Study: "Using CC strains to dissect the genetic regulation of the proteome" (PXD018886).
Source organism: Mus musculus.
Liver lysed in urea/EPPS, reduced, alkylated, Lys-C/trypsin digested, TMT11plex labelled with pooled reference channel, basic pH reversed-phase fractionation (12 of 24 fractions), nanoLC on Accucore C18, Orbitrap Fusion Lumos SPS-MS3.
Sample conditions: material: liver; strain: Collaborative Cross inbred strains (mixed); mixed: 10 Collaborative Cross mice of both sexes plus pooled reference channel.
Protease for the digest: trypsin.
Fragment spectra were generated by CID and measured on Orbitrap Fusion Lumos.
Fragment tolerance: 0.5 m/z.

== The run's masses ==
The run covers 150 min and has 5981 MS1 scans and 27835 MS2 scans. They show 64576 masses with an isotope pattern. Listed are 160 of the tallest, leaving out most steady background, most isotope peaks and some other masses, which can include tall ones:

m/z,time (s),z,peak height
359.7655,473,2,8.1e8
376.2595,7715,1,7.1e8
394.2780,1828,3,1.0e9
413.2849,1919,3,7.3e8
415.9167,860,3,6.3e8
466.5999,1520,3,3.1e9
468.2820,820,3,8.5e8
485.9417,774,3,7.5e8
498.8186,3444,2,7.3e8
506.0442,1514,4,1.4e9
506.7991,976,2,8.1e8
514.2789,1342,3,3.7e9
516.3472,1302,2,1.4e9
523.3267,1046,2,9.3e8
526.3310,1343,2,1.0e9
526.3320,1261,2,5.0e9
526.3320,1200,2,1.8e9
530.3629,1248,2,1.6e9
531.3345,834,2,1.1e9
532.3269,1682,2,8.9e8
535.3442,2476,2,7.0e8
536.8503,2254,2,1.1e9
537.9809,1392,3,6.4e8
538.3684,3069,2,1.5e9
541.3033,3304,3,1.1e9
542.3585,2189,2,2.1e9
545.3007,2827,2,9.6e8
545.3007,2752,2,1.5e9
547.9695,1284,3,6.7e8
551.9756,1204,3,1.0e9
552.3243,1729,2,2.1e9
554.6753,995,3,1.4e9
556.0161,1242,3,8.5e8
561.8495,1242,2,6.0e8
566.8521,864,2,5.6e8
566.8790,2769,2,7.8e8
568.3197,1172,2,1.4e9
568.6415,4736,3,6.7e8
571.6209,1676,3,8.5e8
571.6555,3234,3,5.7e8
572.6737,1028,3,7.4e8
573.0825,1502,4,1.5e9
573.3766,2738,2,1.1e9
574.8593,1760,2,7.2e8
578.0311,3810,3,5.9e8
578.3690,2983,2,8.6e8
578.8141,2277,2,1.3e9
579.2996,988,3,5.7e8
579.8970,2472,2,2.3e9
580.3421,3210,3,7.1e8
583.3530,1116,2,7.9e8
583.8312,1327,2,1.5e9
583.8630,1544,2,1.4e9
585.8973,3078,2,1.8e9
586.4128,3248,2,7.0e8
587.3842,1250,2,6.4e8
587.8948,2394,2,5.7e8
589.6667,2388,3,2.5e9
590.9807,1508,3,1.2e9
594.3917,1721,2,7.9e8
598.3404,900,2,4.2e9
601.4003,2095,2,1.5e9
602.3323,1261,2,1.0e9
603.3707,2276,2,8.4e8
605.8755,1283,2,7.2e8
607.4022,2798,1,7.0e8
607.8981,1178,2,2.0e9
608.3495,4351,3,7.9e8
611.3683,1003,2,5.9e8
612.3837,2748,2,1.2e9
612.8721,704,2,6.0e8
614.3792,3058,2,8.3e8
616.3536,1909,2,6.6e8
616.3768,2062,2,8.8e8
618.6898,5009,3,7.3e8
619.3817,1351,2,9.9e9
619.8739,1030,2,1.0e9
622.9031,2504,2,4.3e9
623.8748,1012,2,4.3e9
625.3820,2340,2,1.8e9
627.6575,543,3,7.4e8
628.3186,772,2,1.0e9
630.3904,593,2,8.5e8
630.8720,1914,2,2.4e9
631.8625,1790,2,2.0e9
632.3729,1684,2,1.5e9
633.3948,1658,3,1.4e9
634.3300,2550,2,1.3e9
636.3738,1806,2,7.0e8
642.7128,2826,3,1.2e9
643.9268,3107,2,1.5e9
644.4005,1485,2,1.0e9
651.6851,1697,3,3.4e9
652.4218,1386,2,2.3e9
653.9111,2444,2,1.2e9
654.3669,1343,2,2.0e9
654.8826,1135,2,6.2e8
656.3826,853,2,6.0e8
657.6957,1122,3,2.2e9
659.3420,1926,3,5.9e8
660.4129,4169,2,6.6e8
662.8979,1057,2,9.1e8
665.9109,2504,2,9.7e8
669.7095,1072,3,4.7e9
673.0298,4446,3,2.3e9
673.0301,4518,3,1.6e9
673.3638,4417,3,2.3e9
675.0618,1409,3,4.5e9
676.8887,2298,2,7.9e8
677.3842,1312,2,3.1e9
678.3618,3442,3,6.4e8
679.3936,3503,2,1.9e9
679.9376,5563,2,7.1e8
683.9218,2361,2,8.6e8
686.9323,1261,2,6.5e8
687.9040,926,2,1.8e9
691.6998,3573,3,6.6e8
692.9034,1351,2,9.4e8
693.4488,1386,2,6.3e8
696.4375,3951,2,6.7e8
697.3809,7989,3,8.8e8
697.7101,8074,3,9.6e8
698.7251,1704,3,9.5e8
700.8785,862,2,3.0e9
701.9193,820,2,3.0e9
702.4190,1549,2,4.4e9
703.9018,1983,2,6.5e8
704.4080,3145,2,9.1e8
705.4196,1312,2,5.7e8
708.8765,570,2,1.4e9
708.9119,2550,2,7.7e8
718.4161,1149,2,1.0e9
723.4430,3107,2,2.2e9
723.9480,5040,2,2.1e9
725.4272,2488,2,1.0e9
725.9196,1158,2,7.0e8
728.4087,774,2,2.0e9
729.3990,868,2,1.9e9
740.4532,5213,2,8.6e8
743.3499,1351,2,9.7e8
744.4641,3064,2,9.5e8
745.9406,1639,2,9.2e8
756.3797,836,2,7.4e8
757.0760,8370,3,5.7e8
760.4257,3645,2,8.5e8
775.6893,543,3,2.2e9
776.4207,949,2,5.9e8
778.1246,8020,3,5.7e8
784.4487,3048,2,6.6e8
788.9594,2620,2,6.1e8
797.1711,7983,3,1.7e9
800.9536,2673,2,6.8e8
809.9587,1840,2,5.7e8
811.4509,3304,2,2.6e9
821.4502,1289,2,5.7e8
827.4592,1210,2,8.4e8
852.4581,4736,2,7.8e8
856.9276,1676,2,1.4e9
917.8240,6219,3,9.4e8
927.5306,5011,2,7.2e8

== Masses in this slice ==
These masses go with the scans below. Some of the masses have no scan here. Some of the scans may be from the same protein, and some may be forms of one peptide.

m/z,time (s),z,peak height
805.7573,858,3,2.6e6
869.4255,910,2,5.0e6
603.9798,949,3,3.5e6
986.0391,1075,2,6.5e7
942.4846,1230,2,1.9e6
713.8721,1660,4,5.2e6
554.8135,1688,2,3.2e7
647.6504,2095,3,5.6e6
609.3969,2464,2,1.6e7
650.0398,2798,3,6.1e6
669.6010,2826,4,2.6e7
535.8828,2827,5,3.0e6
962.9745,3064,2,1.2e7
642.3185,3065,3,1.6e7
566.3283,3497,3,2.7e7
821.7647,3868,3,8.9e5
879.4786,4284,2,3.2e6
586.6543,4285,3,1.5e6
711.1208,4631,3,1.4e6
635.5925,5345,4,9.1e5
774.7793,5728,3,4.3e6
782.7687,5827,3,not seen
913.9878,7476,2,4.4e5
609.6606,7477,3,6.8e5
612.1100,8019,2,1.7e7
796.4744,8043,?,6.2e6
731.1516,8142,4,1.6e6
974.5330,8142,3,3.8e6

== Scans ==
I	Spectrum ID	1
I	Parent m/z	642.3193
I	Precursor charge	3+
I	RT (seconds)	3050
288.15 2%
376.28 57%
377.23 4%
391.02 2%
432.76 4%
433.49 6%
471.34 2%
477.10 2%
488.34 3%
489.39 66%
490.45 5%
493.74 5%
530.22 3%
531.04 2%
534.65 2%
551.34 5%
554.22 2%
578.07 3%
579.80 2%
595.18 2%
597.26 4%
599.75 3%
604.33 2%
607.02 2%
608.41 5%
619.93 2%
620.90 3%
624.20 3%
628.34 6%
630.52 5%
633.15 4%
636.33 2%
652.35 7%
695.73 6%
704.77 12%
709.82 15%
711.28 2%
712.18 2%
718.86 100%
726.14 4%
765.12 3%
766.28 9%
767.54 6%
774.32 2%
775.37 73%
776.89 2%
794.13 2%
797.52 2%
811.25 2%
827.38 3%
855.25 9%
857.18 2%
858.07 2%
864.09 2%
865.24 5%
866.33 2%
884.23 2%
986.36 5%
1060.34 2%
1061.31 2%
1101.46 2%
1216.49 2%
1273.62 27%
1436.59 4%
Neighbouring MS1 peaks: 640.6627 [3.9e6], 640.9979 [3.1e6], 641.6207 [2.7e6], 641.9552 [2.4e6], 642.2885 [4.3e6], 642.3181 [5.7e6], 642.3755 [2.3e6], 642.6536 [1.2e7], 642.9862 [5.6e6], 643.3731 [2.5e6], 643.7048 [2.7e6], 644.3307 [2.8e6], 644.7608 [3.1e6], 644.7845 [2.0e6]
Peptide matches:
  [+229.1629]-FGYEEMDN[+0.9840]GYLK[+229.1629], probability 99%
From: Peroxisomal acyl-coenzyme A oxidase 1 (Acox1, Q9R0H0)
Annotation: 376.28 y1; 489.39 y2; 490.45 y2 isotope; 493.74 b6^2+; 551.34 b7^2+; 597.26 b3; 628.34 b9-H2O^2+; 652.35 y3; 709.82 b10-H2O^2+; 718.86 b10^2+; 726.14 b4; 827.38 a5; 855.25 b5; 986.36 b6; 1101.46 b7; 1216.49 b8; 1273.62 b9; 1436.59 b10

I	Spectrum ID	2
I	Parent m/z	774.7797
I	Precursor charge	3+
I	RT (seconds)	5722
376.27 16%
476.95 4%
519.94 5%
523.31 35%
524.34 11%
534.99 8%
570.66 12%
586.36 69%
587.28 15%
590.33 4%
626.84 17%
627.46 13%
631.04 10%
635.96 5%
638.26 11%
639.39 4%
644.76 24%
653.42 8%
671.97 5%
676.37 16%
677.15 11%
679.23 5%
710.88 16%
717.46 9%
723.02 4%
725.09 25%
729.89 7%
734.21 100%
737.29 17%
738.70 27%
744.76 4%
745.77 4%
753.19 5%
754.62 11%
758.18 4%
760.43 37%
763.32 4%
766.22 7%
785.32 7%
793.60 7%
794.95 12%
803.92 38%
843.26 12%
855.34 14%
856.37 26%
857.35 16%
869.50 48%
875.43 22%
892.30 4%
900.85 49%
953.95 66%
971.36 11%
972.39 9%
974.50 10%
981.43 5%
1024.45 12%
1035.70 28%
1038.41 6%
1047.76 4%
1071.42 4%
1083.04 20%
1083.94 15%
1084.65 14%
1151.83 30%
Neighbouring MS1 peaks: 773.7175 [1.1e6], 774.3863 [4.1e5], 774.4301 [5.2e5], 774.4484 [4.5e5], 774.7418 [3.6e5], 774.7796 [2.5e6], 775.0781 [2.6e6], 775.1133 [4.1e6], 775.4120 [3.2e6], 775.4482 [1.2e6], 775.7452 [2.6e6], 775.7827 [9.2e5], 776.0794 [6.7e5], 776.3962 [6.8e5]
Peptide matches:
  [+229.1629]-TVTRPNAVALVDAFDFK[+229.1629], probability 99%
From: Peroxisomal acyl-coenzyme A oxidase 1 (Acox1, Q9R0H0)
Annotation: 376.27 y1; 523.31 y2; 524.34 y2 isotope; 534.99 b8^2+; 570.66 b9^2+; 626.84 b10^2+; 638.26 y3; 639.39 y3 isotope; 676.37 b11^2+; 725.09 b12-H2O^2+; 734.21 b12^2+; 760.43 b13-H2O^2+; 785.32 y4; 843.26 b14^2+; 856.37 y5; 857.35 y5 isotope; 900.85 b15^2+; 971.36 y6; 974.50 b16^2+

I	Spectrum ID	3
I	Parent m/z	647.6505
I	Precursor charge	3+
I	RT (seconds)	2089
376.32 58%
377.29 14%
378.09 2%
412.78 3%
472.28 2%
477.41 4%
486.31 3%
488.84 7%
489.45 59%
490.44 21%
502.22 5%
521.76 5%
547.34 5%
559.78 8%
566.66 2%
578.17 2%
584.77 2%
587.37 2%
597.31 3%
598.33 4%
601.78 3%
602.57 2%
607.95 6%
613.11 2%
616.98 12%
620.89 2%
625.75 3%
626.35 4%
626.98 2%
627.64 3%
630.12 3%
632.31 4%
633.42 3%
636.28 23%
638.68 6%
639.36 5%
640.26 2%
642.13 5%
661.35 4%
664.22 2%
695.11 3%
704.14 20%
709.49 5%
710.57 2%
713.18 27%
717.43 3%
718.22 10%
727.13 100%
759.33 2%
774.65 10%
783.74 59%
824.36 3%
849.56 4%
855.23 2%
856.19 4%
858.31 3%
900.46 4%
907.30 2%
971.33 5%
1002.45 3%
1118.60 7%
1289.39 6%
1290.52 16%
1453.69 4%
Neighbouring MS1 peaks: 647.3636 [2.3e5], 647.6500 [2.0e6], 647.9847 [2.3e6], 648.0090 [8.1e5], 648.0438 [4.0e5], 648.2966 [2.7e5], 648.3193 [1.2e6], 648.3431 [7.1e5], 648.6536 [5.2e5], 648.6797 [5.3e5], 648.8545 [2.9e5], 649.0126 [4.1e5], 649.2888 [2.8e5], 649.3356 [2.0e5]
Compared with scan 1, this peptide measures about 15.99 Da heavier. Shared peaks include scan 1's b3, y1 and y2. Shifted by that mass, divided by the ion's charge: that scan's b6 to 1002.45, b10^2+ to 727.13.
Peptide matches:
  [+229.1629]-FGYEEM[+15.9949]DN[+0.9840]GYLK[+229.1629], probability 75%
From: Peroxisomal acyl-coenzyme A oxidase 1 (Acox1, Q9R0H0), if the peptide is right
Annotation: 376.32 y1; 412.78 y5^2+; 489.45 y2; 490.44 y2 isotope; 597.31 b3; 616.98 b8^2+; 636.28 b9-H2O^2+; 709.49 y4; 710.57 y4 isotope; 718.22 b10-H2O^2+ or b10-NH3^2+; 727.13 b10^2+; 774.65 b11-H2O^2+ or y11-NH3^2+; 783.74 b11^2+; 1002.45 b6

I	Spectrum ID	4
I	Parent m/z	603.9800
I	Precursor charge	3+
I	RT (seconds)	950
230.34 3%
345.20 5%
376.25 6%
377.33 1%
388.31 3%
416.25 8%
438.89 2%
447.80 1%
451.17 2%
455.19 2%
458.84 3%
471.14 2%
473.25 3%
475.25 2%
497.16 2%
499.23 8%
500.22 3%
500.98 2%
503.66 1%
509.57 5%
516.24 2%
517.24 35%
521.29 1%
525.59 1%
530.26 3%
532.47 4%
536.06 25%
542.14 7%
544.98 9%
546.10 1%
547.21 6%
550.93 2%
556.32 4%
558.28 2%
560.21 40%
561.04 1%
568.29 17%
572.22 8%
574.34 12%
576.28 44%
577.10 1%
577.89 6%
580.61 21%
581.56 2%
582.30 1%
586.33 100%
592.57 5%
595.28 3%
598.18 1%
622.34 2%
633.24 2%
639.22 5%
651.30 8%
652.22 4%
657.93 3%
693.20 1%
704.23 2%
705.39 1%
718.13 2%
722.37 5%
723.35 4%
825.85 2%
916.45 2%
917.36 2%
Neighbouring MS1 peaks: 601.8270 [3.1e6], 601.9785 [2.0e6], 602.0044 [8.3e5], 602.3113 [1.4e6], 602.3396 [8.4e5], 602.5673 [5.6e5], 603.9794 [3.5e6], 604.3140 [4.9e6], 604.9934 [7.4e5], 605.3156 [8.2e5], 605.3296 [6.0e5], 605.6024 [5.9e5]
Peptide matches:
  [+229.1629]-LENC[+57.0215]GITAAN[+0.9840]C[+57.0215]K[+229.1629], probability 99%
From: Ribonuclease inhibitor (Rnh1, Q91VI7)
Annotation: 376.25 y1; 377.33 y1 isotope; 458.84 b6^2+; 544.98 b8^2+; 568.29 b3-H2O; 580.61 b9^2+; 586.33 b3; 651.30 y3; 652.22 y3 isotope; 722.37 y4; 916.45 b6; 917.36 b6 isotope

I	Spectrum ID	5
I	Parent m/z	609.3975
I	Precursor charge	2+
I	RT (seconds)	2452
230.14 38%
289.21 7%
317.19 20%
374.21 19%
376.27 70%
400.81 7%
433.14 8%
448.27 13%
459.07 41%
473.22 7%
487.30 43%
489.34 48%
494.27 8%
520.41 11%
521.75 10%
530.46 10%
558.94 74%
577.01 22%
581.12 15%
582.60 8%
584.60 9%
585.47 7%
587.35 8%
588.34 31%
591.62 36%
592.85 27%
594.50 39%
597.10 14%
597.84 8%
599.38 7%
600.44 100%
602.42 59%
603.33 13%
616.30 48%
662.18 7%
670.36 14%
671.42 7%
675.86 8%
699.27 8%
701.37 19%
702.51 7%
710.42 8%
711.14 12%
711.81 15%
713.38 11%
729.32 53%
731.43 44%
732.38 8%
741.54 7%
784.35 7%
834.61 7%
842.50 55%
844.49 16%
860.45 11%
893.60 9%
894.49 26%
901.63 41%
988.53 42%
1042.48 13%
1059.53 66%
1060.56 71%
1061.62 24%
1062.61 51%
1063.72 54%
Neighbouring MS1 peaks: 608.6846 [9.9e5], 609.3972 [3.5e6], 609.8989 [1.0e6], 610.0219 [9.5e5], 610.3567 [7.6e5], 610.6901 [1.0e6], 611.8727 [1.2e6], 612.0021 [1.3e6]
Peptide matches:
  [+229.1629]-SGLELLK[+229.1629], probability 99%
From: Sister chromatid cohesion protein PDS5 homolog A (Pds5a, Q6A026)
Annotation: 289.21 a1; 317.19 b1; 374.21 b2; 376.27 y1; 487.30 b3; 489.34 y2; 599.38 b4-NH3; 600.44 parent-H2O^2+; 602.42 y3; 603.33 y3 isotope; 616.30 b4; 729.32 b5; 731.43 y4; 732.38 y4 isotope; 842.50 b6; 844.49 y5; 901.63 y6

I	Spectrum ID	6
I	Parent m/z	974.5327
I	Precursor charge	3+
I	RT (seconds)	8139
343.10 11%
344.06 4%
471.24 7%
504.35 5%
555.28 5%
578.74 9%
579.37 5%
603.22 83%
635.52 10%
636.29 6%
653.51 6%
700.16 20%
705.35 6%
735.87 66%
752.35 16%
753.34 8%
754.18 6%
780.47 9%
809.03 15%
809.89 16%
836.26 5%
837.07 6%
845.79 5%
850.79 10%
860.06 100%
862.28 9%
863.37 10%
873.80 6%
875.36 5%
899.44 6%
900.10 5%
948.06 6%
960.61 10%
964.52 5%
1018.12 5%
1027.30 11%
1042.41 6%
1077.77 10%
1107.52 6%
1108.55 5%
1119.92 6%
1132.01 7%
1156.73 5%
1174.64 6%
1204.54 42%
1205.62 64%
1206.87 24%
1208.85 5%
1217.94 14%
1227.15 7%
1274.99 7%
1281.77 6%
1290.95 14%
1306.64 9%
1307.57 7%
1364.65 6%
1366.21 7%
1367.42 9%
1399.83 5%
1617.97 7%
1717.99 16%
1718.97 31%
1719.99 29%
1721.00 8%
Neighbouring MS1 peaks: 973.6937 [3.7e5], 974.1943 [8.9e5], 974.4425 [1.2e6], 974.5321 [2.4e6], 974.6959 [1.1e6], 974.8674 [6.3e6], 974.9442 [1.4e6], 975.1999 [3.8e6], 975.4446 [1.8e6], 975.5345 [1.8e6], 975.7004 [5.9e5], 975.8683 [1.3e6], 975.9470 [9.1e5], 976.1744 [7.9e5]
Peptide matches:
  [+229.1629]-LLVGSTDQLLEAFTPPEEPALQPAR, probability 90%
From: Ribosome biogenesis protein BOP1 (Bop1, P97452)
Annotation: 343.10 y3; 471.24 y4; 555.28 b3; 578.74 b9^2+; 603.22 y11^2+; 635.52 b10^2+; 653.51 y12^2+; 735.87 b12^2+; 752.35 y7; 809.03 b13^2+; 850.79 b14-H2O^2+ or b14-NH3^2+; 863.37 y8-H2O; 1107.52 y10; 1156.73 b9; 1204.54 y11; 1717.99 b14

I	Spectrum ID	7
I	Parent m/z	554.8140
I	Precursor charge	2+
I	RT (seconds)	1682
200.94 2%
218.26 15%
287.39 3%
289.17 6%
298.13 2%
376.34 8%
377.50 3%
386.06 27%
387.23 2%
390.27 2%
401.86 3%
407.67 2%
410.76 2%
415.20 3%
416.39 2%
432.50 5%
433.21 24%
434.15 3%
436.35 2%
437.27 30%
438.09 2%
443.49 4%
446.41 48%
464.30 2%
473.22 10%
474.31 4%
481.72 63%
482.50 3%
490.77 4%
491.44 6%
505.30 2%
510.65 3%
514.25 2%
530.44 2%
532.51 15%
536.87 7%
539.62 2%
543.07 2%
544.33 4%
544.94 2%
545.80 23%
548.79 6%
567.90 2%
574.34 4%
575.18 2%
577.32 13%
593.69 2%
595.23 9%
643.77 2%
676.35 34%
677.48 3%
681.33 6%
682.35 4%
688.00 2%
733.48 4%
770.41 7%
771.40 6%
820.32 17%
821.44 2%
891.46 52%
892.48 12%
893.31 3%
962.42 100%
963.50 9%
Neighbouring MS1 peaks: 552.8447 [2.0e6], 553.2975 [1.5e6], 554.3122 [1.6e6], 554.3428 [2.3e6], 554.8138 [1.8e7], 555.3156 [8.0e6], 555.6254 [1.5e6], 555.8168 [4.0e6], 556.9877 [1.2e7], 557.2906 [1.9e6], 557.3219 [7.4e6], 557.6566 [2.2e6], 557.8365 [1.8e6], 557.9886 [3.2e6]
Peptide matches:
  [+229.1629]-SFLVGSAAQ, probability 99%
From: Peroxisomal acyl-coenzyme A oxidase 1 (Acox1, Q9R0H0)
Annotation: 218.26 y2; 376.34 y4; 415.20 y5-H2O; 433.21 y5; 434.15 y5 isotope; 446.41 b2-H2O; 532.51 y6; 545.80 parent-H2O^2+; 577.32 b3; 676.35 b4; 677.48 b4 isotope; 733.48 b5; 820.32 b6; 821.44 b6 isotope; 891.46 b7; 892.48 b7 isotope; 962.42 b8; 963.50 b8 isotope

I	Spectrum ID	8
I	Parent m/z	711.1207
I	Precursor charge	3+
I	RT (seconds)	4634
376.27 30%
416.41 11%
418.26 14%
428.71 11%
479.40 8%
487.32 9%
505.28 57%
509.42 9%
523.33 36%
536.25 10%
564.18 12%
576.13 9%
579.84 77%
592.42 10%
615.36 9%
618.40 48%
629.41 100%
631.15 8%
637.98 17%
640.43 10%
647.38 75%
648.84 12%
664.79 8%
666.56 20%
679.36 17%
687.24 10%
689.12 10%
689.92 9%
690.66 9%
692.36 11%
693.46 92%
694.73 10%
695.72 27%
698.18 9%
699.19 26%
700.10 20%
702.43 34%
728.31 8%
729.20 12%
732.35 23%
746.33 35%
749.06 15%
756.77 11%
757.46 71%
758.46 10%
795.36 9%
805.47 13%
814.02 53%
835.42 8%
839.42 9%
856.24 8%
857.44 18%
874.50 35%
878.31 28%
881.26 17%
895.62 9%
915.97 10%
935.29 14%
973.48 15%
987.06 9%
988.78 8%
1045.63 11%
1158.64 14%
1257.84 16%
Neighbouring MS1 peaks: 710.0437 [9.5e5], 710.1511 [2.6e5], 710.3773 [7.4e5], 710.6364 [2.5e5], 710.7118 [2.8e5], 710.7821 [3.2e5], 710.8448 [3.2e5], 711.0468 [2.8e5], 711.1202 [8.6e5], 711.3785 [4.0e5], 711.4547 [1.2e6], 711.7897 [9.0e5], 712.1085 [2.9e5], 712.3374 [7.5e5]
Peptide matches:
  [+229.1629]-K[+229.1629]FTPILVQQLEK[+229.1629], probability 99%
From: Thioredoxin reductase 3 (Txnrd3, Q99MD6)
Annotation: 376.27 y1; 418.26 b3^2+; 487.32 y6^2+ or y2-H2O; 505.28 y2; 523.33 b5^2+; 579.84 b6^2+; 618.40 y3; 629.41 b7^2+; 648.84 y9^2+; 693.46 b8^2+; 728.31 y4-H2O; 746.33 y4; 757.46 b9^2+; 814.02 b10^2+; 857.44 y5-NH3; 874.50 y5; 973.48 y6; 1045.63 b5; 1257.84 b7

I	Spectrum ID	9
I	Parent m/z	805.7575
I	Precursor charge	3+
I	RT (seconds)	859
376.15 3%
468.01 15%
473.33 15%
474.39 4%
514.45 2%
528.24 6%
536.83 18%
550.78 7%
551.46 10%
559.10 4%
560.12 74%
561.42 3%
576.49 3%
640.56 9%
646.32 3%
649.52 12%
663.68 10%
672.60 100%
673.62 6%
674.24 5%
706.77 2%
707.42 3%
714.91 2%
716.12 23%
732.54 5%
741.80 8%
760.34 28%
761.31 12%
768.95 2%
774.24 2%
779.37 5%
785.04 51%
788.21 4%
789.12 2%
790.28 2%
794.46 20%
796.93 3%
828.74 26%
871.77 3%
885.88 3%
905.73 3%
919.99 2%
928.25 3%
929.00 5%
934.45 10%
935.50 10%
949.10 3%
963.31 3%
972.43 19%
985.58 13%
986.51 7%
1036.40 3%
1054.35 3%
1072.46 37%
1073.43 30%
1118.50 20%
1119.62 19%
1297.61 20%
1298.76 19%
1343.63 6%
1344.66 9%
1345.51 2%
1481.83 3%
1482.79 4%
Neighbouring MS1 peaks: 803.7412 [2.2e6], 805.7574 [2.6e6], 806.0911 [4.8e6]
Peptide matches:
  [+229.1629]-DTLSNPQSPQPSPYNSPK[+229.1629], probability 99%
From: E3 ubiquitin-protein ligase NEDD4-like (Nedd4l, Q8CFI0)
Annotation: 376.15 y1; 468.01 y6^2+; 473.33 y2; 474.39 y2 isotope; 536.83 b8^2+; 560.12 y3 or y8^2+; 640.56 b10-H2O^2+; 646.32 b4; 649.52 b10^2+; 672.60 y10^2+; 674.24 y4; 706.77 y11-H2O^2+; 716.12 y11^2+; 760.34 b5; 761.31 b5 isotope; 828.74 y13^2+; 929.00 y15^2+; 934.45 y6; 972.43 b16^2+; 985.58 y16^2+ or b7; 1072.46 b8; 1073.43 b8 isotope; 1118.50 y8; 1297.61 b10; 1298.76 b10 isotope; 1343.63 y10; 1481.83 b12

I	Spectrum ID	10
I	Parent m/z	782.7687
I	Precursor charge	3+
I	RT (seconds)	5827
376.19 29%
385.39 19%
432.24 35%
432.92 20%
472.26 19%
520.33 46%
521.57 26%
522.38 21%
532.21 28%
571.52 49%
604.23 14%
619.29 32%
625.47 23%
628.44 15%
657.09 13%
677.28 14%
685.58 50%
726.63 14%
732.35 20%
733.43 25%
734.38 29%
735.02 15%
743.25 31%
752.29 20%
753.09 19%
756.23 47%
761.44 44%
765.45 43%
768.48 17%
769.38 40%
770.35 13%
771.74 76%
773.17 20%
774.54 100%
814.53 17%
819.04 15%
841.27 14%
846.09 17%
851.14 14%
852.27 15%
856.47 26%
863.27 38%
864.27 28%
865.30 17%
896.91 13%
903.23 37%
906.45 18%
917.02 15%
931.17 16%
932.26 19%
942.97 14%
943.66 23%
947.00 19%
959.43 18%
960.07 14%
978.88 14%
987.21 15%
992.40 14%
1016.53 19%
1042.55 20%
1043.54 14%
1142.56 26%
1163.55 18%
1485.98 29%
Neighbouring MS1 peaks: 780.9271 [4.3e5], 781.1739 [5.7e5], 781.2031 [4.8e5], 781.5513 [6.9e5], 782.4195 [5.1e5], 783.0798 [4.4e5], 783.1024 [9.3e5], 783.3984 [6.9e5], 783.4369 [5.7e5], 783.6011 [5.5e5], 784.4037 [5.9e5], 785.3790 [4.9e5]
Peptide matches: unassigned

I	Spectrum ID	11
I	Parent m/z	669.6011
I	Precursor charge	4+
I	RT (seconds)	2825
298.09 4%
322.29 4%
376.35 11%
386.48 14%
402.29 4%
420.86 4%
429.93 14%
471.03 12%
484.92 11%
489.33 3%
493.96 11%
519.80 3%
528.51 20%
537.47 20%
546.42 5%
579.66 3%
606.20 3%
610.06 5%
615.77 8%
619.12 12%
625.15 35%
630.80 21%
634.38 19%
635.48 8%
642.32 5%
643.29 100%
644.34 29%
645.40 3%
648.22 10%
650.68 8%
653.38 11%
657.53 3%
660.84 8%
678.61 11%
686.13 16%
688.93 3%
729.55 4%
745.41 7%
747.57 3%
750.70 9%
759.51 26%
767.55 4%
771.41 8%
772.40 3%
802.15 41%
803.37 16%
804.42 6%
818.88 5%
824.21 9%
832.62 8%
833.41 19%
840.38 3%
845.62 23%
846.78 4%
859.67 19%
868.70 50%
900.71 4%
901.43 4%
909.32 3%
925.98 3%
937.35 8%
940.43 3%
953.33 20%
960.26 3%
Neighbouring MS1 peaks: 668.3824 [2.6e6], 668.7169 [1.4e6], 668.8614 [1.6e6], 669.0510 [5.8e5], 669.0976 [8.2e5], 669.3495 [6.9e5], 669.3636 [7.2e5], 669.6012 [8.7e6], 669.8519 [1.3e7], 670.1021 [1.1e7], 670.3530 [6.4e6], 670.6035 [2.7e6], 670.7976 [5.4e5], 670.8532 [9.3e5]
Peptide matches:
  [+229.1629]-GALYHSQSPEAFFAHC[+57.0215]PGIK[+229.1629], probability 99%
From: 2-oxoisovalerate dehydrogenase subunit beta, mitochondrial (Bckdhb, Q6P3A8)
Annotation: 376.35 y1; 386.48 b5^2+; 429.93 b6^2+; 489.33 y2; 493.96 b7^2+; 537.47 b8^2+; 546.42 y3; 625.15 b15^3+; 634.38 b4; 635.48 b4 isotope; 643.29 y4; 644.34 y4 isotope; 650.68 b10^2+; 653.38 y9^2+; 686.13 b11^2+; 688.93 y10^2+; 759.51 b12^2+; 771.41 b5; 772.40 b5 isotope; 802.15 y12^2+; 840.38 b6-H2O; 845.62 y13^2+; 868.70 b14^2+; 909.32 y14^2+; 937.35 b15^2+; 940.43 y6; 953.33 y15^2+

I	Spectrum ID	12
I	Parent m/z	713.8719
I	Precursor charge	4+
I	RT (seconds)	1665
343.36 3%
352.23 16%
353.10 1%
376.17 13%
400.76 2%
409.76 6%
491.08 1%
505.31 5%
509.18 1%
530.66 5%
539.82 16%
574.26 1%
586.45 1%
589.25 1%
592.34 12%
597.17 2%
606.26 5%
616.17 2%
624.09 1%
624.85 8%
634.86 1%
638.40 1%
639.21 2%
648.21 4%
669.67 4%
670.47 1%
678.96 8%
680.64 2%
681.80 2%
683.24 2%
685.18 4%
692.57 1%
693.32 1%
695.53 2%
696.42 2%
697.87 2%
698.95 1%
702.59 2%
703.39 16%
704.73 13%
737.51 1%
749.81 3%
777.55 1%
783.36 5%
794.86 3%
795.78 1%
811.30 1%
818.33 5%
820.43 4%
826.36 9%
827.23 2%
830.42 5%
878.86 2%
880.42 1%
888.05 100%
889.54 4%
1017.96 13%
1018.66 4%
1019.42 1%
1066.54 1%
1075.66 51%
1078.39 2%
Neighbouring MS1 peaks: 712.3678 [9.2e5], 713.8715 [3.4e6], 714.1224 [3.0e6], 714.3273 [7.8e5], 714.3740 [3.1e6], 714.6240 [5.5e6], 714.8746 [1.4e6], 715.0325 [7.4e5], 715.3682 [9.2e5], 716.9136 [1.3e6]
Peptide matches:
  [+229.1629]-VMVHRPQGPELDADPYDPTEK[+229.1629], probability 98%
From: Nucleolar complex protein 4 homolog (Noc4l, Q8BHY2)
Annotation: 352.23 y4^2+; 376.17 y1; 409.76 y5^2+; 505.31 y2; 592.34 b14^3+; 606.26 y3; 616.17 b9^2+; 624.85 b15^3+; 678.96 b16^3+; 696.42 b4; 703.39 y4; 794.86 b12^2+; 818.33 y5; 826.36 b20^3+; 830.42 b13^2+; 878.86 b14-H2O^2+; 888.05 b14^2+; 1017.96 b16^2+; 1075.66 b17^2+

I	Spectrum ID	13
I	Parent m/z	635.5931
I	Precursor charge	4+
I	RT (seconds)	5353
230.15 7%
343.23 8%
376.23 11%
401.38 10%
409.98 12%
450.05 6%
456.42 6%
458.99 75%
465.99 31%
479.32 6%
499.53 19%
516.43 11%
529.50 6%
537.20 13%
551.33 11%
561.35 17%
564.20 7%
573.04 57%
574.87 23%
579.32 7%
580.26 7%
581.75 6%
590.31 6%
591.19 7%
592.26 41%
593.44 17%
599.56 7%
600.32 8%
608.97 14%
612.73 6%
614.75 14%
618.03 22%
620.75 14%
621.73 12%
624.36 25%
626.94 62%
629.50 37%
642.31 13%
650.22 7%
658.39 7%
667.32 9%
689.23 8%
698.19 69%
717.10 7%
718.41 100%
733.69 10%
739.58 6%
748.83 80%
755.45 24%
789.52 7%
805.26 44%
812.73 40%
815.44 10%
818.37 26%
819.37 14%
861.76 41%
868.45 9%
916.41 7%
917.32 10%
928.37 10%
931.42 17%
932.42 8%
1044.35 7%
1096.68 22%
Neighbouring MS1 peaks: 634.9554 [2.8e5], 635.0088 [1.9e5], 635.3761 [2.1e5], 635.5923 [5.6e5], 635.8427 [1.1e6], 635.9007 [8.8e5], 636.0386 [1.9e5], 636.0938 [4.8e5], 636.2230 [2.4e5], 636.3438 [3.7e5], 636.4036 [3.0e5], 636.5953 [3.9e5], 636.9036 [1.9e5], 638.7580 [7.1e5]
Peptide matches:
  [+229.1629]-TFNPELITHILDGSPENTRR, probability 99%
From: Peroxisomal acyl-coenzyme A oxidase 1 (Acox1, Q9R0H0)
Annotation: 458.99 y8^2+; 499.53 y13^3+; 516.43 y9^2+; 537.20 y14^3+; 573.04 y10^2+; 574.87 y15^3+; 592.26 b3; 593.44 b3 isotope; 629.50 y11^2+; 650.22 y17^3+; 658.39 y5-NH3; 698.19 y12^2+ or b10^2+; 748.83 y13^2+; 805.26 y14^2+; 812.73 b12^2+; 818.37 b5; 819.37 b5 isotope; 861.76 y15^2+; 916.41 y8; 931.42 b6; 932.42 b6 isotope; 1044.35 b7

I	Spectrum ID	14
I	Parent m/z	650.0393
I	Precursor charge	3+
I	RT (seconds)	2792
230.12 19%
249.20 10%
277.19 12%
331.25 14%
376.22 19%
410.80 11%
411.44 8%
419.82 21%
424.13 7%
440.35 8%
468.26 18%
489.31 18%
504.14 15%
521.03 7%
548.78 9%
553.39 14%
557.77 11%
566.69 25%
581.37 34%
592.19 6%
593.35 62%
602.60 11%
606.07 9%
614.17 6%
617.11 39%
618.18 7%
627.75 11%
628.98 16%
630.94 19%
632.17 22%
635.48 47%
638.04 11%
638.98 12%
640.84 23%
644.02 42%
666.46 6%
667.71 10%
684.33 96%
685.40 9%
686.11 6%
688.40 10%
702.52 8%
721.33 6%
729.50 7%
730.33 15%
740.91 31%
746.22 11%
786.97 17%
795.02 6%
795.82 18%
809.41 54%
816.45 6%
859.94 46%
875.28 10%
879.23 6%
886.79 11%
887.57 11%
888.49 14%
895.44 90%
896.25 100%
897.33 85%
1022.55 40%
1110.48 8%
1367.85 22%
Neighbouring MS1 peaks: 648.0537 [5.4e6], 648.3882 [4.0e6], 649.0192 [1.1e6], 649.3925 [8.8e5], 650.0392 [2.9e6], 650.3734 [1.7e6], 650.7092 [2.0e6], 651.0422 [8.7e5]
Peptide matches:
  [+229.1629]-THLPGFVEQAGALK[+229.1629] with a sodium ion in place of a proton (+21.982 Da) (unlocalised), probability 90%
From: Peroxiredoxin-5, mitochondrial (Prdx5, P99029)
Annotation: 331.25 b1; 376.22 y1; 440.35 a2; 468.26 b2; 489.31 y2; 553.39 a3; 557.77 b8-H2O^2+; 566.69 b8^2+; 581.37 b3; 630.94 b9^2+; 644.02 parent-H2O^3+; 666.46 b10^2+; 684.33 y11^2+; 688.40 y5; 721.33 b12-H2O^2+; 730.33 b12^2+; 740.91 y12^2+; 786.97 b13^2+; 809.41 y13^2+; 816.45 y6; 1367.85 y11

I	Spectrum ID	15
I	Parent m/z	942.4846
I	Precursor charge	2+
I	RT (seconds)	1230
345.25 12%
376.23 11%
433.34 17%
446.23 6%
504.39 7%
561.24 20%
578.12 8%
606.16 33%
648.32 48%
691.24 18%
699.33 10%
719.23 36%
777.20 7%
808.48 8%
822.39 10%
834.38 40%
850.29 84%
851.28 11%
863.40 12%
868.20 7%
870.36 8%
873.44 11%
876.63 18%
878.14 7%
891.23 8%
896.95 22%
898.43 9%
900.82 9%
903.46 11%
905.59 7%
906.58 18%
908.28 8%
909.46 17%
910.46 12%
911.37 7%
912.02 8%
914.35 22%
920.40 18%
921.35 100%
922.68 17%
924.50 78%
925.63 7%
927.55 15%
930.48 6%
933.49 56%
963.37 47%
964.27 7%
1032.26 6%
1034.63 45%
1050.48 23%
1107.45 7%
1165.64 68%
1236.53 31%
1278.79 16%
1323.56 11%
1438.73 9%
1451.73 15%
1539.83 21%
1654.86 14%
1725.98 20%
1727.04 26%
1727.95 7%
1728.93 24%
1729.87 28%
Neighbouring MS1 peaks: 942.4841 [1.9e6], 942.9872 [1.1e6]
Peptide matches:
  [+229.1629]-DTC[+57.0215]IMISGESGAGK[+229.1629], probability 99%
From: Unconventional myosin-Id (Myo1d, Q5SYD0)
Annotation: 345.25 b1; 376.23 y1; 433.34 y2; 446.23 b2; 504.39 y3; 561.24 y4; 578.12 a3; 606.16 b3; 648.32 y5; 691.24 a4; 719.23 b4; 777.20 y6; 822.39 a5; 834.38 y7; 850.29 b5; 851.28 b5 isotope; 903.46 y8-H2O; 921.35 y8; 933.49 parent-H2O^2+; 963.37 b6; 964.27 b6 isotope; 1034.63 y9; 1050.48 b7; 1107.45 b8; 1165.64 y10; 1236.53 b9; 1278.79 y11; 1323.56 b10; 1438.73 y12; 1451.73 b12; 1539.83 y13

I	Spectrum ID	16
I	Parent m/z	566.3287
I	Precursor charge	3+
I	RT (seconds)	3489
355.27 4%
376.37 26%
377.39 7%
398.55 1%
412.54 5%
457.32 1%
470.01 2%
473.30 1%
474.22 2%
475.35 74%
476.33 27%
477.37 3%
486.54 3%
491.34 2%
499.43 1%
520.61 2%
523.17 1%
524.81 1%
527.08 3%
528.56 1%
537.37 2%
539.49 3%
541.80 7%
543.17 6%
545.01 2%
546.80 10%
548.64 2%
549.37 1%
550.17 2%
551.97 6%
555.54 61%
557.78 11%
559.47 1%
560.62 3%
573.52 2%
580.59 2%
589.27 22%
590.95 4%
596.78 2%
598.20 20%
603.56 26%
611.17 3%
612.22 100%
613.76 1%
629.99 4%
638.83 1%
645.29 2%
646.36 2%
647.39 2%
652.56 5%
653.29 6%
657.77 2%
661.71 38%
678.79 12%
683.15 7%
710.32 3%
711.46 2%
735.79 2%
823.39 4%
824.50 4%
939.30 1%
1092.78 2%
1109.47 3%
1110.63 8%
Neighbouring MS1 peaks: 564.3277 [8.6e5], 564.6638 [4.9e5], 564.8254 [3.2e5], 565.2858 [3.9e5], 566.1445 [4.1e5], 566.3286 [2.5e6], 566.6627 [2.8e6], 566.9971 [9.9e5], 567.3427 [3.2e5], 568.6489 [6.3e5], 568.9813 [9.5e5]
Peptide matches:
  [+229.1629]-FSM[+15.9949]VIDNGIVK[+229.1629], probability 99%
From: Peroxiredoxin-5, mitochondrial (Prdx5, P99029)
Annotation: 376.37 y1; 412.54 b5^2+; 470.01 b6^2+; 475.35 y2; 476.33 y2 isotope; 527.08 b7^2+; 555.54 b8^2+; 611.17 b3; 612.22 b9^2+; 661.71 b10^2+; 710.32 b4; 823.39 b5; 1109.47 b8

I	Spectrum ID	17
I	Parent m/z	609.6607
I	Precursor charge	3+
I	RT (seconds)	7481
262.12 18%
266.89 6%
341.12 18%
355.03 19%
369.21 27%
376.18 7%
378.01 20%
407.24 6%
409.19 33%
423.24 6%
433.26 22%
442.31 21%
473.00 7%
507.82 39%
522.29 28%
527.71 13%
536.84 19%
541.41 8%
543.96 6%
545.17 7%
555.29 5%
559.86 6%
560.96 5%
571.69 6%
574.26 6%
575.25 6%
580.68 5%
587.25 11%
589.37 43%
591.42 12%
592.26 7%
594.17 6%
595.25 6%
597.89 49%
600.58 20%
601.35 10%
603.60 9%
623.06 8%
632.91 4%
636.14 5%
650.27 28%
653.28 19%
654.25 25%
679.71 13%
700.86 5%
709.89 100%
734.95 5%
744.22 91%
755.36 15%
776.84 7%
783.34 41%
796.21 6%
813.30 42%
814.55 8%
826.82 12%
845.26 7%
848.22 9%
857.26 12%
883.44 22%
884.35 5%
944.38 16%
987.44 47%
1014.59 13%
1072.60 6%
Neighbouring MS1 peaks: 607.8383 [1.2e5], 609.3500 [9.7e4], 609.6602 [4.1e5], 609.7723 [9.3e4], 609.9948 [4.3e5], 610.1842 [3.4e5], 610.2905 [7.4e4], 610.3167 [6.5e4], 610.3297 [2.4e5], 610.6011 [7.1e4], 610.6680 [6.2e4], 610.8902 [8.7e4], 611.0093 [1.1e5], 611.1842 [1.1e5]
Peptide matches:
  [+229.1629]-VPDLTQMYQLFSR, probability 99%
From: Cullin-4A (Cul4a, Q3TCH7)
Annotation: 262.12 y2; 407.24 y6^2+; 409.19 y3; 433.26 b6-H2O^2+; 442.31 b6^2+; 507.82 b7^2+; 522.29 y4; 527.71 y8-H2O^2+; 536.84 y8^2+; 587.25 y9^2+; 589.37 b8^2+; 603.60 parent-H2O^3+; 650.27 y5; 653.28 b9^2+; 654.25 b4; 700.86 b10-H2O^2+; 709.89 b10^2+; 755.36 b5; 783.34 b11^2+; 813.30 y6; 826.82 b12^2+; 883.44 b6; 884.35 b6 isotope; 944.38 y7; 1014.59 b7; 1072.60 y8

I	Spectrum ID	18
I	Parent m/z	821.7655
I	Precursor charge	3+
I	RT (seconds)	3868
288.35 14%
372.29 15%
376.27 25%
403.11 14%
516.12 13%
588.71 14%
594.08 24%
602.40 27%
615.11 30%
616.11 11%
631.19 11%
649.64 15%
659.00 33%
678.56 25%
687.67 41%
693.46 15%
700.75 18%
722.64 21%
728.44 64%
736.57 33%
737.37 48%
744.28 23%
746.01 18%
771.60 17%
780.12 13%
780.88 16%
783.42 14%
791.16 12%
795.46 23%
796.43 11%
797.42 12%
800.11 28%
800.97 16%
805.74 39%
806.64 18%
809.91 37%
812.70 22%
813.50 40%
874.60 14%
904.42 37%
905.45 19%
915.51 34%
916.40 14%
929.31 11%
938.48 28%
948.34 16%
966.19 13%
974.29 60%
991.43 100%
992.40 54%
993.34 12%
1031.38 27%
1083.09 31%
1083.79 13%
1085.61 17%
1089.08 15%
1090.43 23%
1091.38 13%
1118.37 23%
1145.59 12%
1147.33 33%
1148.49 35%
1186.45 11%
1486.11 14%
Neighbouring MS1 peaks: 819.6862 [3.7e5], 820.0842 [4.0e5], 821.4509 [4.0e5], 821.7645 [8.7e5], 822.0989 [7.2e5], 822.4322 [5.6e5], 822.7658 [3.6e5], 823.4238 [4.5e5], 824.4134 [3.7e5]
Peptide matches:
  EVASMAQEK[+229.1629]LGVSC[+57.0215]EVIDLR, probability 99%
From: 2-oxoisovalerate dehydrogenase subunit beta, mitochondrial (Bckdhb, Q6P3A8)
Annotation: 403.11 y3; 516.12 y4; 602.40 b9^2+; 615.11 y5; 616.11 y5 isotope; 631.19 y11^2+; 649.64 b10-H2O^2+ or y15^3+; 659.00 b10^2+; 687.67 b11^2+; 737.37 b12^2+; 744.28 y6; 780.88 b13^2+; 809.91 y12^2+; 904.42 y7; 905.45 y7 isotope; 938.48 y14^2+; 974.29 b16^2+; 991.43 y8; 992.40 y8 isotope; 1031.38 b17^2+; 1090.43 y9; 1091.38 y9 isotope; 1118.37 y18^2+; 1147.33 y10; 1186.45 b9-NH3

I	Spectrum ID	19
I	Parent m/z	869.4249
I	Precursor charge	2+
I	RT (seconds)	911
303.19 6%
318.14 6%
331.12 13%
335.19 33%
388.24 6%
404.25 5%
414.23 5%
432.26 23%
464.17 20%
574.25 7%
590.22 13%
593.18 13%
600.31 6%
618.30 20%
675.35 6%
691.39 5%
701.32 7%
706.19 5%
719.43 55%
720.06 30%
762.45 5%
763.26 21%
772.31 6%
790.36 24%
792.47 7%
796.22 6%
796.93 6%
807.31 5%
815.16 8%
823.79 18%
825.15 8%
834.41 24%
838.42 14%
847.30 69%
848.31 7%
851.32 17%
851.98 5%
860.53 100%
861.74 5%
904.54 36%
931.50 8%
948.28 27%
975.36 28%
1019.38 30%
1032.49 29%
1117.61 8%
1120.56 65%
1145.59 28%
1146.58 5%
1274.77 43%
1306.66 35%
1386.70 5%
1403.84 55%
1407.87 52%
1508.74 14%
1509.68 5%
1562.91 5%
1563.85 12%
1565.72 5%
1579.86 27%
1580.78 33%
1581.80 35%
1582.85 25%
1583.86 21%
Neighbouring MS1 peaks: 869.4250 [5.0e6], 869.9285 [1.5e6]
Peptide matches:
  [+229.1629]-TTWTANAGIEEC[+57.0215]R, probability 99%
From: Peroxisomal acyl-coenzyme A oxidase 1 (Acox1, Q9R0H0)
Annotation: 303.19 a1; 318.14 y2-NH3; 331.12 b1; 335.19 y2; 404.25 a2; 414.23 b2-H2O; 432.26 b2; 464.17 y3; 590.22 a3; 593.18 y4; 600.31 b3-H2O; 618.30 b3; 691.39 a4; 701.32 b4-H2O; 706.19 y5; 719.43 b4; 762.45 a5; 763.26 y6; 772.31 b5-H2O; 790.36 b5; 834.41 y7; 860.53 parent-H2O^2+; 904.54 b6; 931.50 y8-NH3; 948.28 y8; 975.36 b7; 1019.38 y9; 1032.49 b8; 1117.61 a9; 1120.56 y10; 1145.59 b9; 1146.58 b9 isotope; 1274.77 b10; 1306.66 y11; 1386.70 b11-NH3; 1403.84 b11; 1407.87 y12; 1563.85 b12

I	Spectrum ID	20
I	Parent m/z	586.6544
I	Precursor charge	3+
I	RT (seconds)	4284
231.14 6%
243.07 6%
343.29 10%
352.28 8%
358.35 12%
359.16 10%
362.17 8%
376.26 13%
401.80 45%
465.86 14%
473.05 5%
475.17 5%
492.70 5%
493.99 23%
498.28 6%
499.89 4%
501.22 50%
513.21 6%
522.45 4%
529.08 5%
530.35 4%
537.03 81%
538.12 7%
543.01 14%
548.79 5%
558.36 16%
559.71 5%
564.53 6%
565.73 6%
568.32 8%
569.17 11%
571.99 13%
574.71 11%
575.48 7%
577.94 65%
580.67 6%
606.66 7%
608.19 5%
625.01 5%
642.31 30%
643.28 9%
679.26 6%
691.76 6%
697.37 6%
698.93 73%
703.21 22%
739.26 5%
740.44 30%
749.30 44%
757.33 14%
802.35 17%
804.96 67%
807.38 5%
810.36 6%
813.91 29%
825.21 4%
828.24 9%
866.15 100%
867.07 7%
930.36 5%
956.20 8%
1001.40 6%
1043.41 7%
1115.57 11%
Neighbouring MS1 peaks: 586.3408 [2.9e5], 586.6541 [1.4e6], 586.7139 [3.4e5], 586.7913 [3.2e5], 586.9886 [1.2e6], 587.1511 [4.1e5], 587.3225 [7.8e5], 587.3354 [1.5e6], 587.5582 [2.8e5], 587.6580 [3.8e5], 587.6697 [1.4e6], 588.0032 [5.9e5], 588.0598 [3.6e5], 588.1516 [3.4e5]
Peptide matches:
  [+229.1629]-DISSAVQANPALTEL, probability 90%
From: Ribonuclease inhibitor (Rnh1, Q91VI7)
Annotation: 243.07 y2-H2O; 362.17 y3; 401.80 b6^2+; 465.86 b7^2+; 475.17 y4; 501.22 b8^2+; 558.36 b9^2+; 642.31 b11^2+; 698.93 b12^2+; 703.21 b5; 740.44 b13-H2O^2+ or y7-NH3; 749.30 b13^2+; 757.33 y7; 802.35 b6; 804.96 b14-H2O^2+; 813.91 b14^2+; 828.24 y8; 930.36 b7; 956.20 y9; 1001.40 b8; 1115.57 b9

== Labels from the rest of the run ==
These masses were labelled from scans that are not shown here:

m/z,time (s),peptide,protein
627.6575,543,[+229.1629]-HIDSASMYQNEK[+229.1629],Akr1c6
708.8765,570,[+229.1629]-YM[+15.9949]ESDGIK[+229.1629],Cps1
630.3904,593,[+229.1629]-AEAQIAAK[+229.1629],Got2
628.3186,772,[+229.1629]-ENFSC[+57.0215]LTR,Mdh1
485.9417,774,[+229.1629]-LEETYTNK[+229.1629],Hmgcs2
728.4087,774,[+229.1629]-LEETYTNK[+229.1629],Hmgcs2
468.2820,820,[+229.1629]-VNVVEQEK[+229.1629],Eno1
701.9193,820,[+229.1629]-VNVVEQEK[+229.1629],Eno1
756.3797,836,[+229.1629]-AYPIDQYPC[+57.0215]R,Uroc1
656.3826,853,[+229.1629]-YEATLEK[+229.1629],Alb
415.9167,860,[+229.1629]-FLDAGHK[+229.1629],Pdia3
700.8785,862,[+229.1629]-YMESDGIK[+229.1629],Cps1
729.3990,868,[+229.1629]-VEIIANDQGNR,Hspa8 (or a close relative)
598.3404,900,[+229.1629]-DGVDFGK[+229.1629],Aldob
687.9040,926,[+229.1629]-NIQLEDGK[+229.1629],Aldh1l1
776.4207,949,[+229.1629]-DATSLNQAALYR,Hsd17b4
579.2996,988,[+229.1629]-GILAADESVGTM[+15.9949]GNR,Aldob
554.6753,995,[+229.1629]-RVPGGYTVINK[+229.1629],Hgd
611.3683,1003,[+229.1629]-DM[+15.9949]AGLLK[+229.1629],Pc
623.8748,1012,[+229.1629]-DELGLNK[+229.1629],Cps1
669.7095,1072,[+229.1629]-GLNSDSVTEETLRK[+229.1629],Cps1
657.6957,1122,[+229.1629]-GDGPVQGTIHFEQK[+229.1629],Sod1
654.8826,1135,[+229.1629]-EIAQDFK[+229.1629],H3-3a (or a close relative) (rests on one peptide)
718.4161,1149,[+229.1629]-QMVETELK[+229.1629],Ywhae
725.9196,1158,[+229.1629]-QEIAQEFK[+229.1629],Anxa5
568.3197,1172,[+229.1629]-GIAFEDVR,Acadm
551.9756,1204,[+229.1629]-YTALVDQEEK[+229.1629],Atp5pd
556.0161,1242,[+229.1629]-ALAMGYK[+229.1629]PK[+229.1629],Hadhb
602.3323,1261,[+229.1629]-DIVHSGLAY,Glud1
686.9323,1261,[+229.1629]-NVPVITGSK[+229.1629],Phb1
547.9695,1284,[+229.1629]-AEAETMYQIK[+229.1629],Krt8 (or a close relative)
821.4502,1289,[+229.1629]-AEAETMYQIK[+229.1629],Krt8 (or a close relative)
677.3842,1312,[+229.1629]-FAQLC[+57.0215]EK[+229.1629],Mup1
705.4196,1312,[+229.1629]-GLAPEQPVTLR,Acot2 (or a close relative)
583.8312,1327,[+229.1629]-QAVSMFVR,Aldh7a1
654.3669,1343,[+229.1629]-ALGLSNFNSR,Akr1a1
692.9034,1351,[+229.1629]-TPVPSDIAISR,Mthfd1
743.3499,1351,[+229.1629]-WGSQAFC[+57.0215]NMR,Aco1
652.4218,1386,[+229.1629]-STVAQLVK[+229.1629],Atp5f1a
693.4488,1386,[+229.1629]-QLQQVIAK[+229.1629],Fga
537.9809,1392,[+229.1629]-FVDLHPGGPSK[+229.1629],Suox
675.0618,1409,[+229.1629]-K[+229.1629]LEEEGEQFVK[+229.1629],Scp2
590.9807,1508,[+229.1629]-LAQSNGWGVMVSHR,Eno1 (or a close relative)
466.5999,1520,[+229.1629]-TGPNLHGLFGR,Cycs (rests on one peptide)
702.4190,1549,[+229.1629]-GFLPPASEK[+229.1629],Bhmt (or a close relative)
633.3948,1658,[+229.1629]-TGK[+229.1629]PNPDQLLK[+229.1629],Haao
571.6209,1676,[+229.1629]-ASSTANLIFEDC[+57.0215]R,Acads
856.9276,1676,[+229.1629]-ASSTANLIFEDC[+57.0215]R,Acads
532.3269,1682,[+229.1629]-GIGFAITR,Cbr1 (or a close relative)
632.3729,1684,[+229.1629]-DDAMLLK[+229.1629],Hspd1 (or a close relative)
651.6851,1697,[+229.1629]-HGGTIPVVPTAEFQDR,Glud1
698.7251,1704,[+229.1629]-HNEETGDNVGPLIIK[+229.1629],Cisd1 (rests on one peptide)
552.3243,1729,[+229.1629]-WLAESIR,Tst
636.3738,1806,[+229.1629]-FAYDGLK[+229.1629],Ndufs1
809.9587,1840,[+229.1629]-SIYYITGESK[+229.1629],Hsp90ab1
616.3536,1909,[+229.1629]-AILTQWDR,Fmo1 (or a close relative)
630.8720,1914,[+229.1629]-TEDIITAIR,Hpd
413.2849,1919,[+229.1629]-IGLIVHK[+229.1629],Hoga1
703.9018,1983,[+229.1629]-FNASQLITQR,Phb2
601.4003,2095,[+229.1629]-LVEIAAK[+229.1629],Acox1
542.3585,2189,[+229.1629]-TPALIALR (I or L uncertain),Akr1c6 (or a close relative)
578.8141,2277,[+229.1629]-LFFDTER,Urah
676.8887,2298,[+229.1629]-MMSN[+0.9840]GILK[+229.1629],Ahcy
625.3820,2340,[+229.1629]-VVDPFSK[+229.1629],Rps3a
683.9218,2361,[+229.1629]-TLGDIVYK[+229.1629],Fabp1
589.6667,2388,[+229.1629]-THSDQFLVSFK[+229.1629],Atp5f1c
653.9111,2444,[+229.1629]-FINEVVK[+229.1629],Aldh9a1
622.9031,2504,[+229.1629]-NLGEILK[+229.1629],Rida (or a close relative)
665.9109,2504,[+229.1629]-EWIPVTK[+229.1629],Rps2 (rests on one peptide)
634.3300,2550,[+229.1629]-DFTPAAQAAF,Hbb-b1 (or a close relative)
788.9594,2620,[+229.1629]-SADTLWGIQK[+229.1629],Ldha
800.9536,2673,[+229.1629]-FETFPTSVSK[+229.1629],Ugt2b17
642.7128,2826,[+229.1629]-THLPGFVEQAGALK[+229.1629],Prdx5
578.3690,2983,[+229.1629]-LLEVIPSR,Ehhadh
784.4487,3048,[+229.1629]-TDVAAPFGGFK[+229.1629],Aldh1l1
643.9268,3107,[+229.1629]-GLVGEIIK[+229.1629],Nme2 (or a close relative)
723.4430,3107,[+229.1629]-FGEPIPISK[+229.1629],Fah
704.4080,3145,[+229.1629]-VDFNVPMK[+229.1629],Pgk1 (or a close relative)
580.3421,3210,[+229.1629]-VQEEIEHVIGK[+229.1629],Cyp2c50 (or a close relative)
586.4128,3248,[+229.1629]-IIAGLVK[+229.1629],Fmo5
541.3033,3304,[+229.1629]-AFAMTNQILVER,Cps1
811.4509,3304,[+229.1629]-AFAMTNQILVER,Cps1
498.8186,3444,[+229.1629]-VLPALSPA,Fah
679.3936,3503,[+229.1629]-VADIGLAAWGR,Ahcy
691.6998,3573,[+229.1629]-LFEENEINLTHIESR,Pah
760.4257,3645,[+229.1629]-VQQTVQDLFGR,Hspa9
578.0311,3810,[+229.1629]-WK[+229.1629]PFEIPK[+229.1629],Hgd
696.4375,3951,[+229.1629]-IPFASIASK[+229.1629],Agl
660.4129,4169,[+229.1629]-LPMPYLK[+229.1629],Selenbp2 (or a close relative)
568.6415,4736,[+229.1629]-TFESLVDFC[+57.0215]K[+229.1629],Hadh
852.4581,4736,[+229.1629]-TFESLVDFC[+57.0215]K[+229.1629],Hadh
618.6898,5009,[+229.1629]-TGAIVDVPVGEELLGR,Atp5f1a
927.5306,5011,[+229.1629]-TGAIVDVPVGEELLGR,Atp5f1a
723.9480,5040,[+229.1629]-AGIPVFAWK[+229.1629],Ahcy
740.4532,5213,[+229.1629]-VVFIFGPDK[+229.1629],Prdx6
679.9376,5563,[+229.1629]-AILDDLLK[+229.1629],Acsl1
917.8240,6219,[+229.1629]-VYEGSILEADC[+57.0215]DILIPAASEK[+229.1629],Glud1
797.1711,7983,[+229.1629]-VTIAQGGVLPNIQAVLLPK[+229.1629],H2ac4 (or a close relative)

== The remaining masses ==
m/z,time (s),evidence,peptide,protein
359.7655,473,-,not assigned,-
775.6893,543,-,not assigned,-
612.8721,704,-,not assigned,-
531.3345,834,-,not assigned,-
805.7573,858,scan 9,[+229.1629]-DTLSNPQSPQPSPYNSPK[+229.1629],Nedd4l
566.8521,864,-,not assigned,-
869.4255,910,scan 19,[+229.1629]-TTWTANAGIEEC[+57.0215]R,Acox1
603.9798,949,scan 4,[+229.1629]-LENC[+57.0215]GITAAN[+0.9840]C[+57.0215]K[+229.1629],Rnh1
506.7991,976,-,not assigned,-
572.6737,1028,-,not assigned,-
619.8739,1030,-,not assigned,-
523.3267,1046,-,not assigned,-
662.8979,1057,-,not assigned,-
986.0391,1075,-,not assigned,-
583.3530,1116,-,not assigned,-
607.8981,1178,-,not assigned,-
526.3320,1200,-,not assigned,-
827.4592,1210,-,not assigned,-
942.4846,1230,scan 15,[+229.1629]-DTC[+57.0215]IMISGESGAGK[+229.1629],Myo1d
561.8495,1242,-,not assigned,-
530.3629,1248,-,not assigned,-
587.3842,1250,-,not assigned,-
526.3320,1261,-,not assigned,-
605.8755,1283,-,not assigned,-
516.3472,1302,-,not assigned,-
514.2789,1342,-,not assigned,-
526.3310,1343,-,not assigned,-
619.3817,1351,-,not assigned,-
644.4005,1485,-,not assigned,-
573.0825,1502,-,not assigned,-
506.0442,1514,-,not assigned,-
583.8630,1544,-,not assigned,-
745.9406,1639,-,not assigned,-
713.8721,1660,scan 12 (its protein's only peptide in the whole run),[+229.1629]-VMVHRPQGPELDADPYDPTEK[+229.1629],Noc4l (rests on one peptide)
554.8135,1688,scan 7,[+229.1629]-SFLVGSAAQ,Acox1
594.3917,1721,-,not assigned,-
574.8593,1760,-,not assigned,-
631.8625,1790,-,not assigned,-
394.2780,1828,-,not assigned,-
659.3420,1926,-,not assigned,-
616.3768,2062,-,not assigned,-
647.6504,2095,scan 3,[+229.1629]-FGYEEM[+15.9949]DN[+0.9840]GYLK[+229.1629] (uncertain),"Acox1, if the peptide is right"
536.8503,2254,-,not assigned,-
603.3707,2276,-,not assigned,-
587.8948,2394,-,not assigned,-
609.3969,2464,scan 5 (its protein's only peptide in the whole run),[+229.1629]-SGLELLK[+229.1629],Pds5a (rests on one peptide)
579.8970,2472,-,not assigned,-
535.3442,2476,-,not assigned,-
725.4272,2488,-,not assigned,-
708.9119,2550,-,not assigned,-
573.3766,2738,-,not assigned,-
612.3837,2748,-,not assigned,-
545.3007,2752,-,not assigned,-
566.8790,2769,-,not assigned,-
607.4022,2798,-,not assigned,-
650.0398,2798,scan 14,[+229.1629]-THLPGFVEQAGALK[+229.1629] with a sodium ion in place of a proton (+21.982 Da) (unlocalised),Prdx5
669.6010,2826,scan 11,[+229.1629]-GALYHSQSPEAFFAHC[+57.0215]PGIK[+229.1629],Bckdhb
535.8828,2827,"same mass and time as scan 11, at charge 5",[+229.1629]-GALYHSQSPEAFFAHC[+57.0215]PGIK[+229.1629],Bckdhb
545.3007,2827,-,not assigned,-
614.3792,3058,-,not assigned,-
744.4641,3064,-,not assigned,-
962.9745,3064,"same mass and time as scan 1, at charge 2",[+229.1629]-FGYEEMDN[+0.9840]GYLK[+229.1629],Acox1
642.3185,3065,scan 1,[+229.1629]-FGYEEMDN[+0.9840]GYLK[+229.1629],Acox1
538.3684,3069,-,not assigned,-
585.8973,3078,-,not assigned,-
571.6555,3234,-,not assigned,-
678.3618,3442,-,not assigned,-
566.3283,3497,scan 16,[+229.1629]-FSM[+15.9949]VIDNGIVK[+229.1629],Prdx5
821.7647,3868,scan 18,EVASMAQEK[+229.1629]LGVSC[+57.0215]EVIDLR,Bckdhb
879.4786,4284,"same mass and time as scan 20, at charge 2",[+229.1629]-DISSAVQANPALTEL,Rnh1
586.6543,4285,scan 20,[+229.1629]-DISSAVQANPALTEL,Rnh1
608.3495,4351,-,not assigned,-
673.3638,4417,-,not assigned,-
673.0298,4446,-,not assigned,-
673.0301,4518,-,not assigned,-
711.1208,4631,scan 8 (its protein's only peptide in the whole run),[+229.1629]-K[+229.1629]FTPILVQQLEK[+229.1629],Txnrd3 (rests on one peptide)
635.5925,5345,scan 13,[+229.1629]-TFNPELITHILDGSPENTRR,Acox1
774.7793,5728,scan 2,[+229.1629]-TVTRPNAVALVDAFDFK[+229.1629],Acox1
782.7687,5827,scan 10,not assigned,-
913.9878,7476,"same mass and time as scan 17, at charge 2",[+229.1629]-VPDLTQMYQLFSR,Cul4a
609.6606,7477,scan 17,[+229.1629]-VPDLTQMYQLFSR,Cul4a
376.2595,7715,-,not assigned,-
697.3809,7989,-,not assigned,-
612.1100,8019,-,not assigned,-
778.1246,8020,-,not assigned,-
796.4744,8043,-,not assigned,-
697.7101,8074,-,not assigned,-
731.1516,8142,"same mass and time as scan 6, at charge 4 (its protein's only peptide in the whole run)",[+229.1629]-LLVGSTDQLLEAFTPPEEPALQPAR,Bop1 (rests on one peptide)
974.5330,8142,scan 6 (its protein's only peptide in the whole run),[+229.1629]-LLVGSTDQLLEAFTPPEEPALQPAR,Bop1 (rests on one peptide)
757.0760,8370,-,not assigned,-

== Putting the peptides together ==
- Scans 1, 2, 7, 13 and 19: 5 peptides of Peroxisomal acyl-coenzyme A oxidase 1 (Acox1, Q9R0H0). These scans cover residues 13-32, 230-241, 283-291, 381-393 and 597-613 of its 661 residues. Scan 3 may belong here too.
- Scans 4 and 20: 2 peptides of Ribonuclease inhibitor (Rnh1, Q91VI7). These scans cover residues 42-56 and 201-212 of its 456 residues.
- Scans 11 and 18: 2 peptides of 2-oxoisovalerate dehydrogenase subunit beta, mitochondrial (Bckdhb, Q6P3A8). These scans cover residues 190-209 and 284-303 of its 390 residues.
- Scans 14 and 16: 2 peptides of Peroxiredoxin-5, mitochondrial (Prdx5, P99029). These scans cover residues 99-112 and 177-187 of its 210 residues.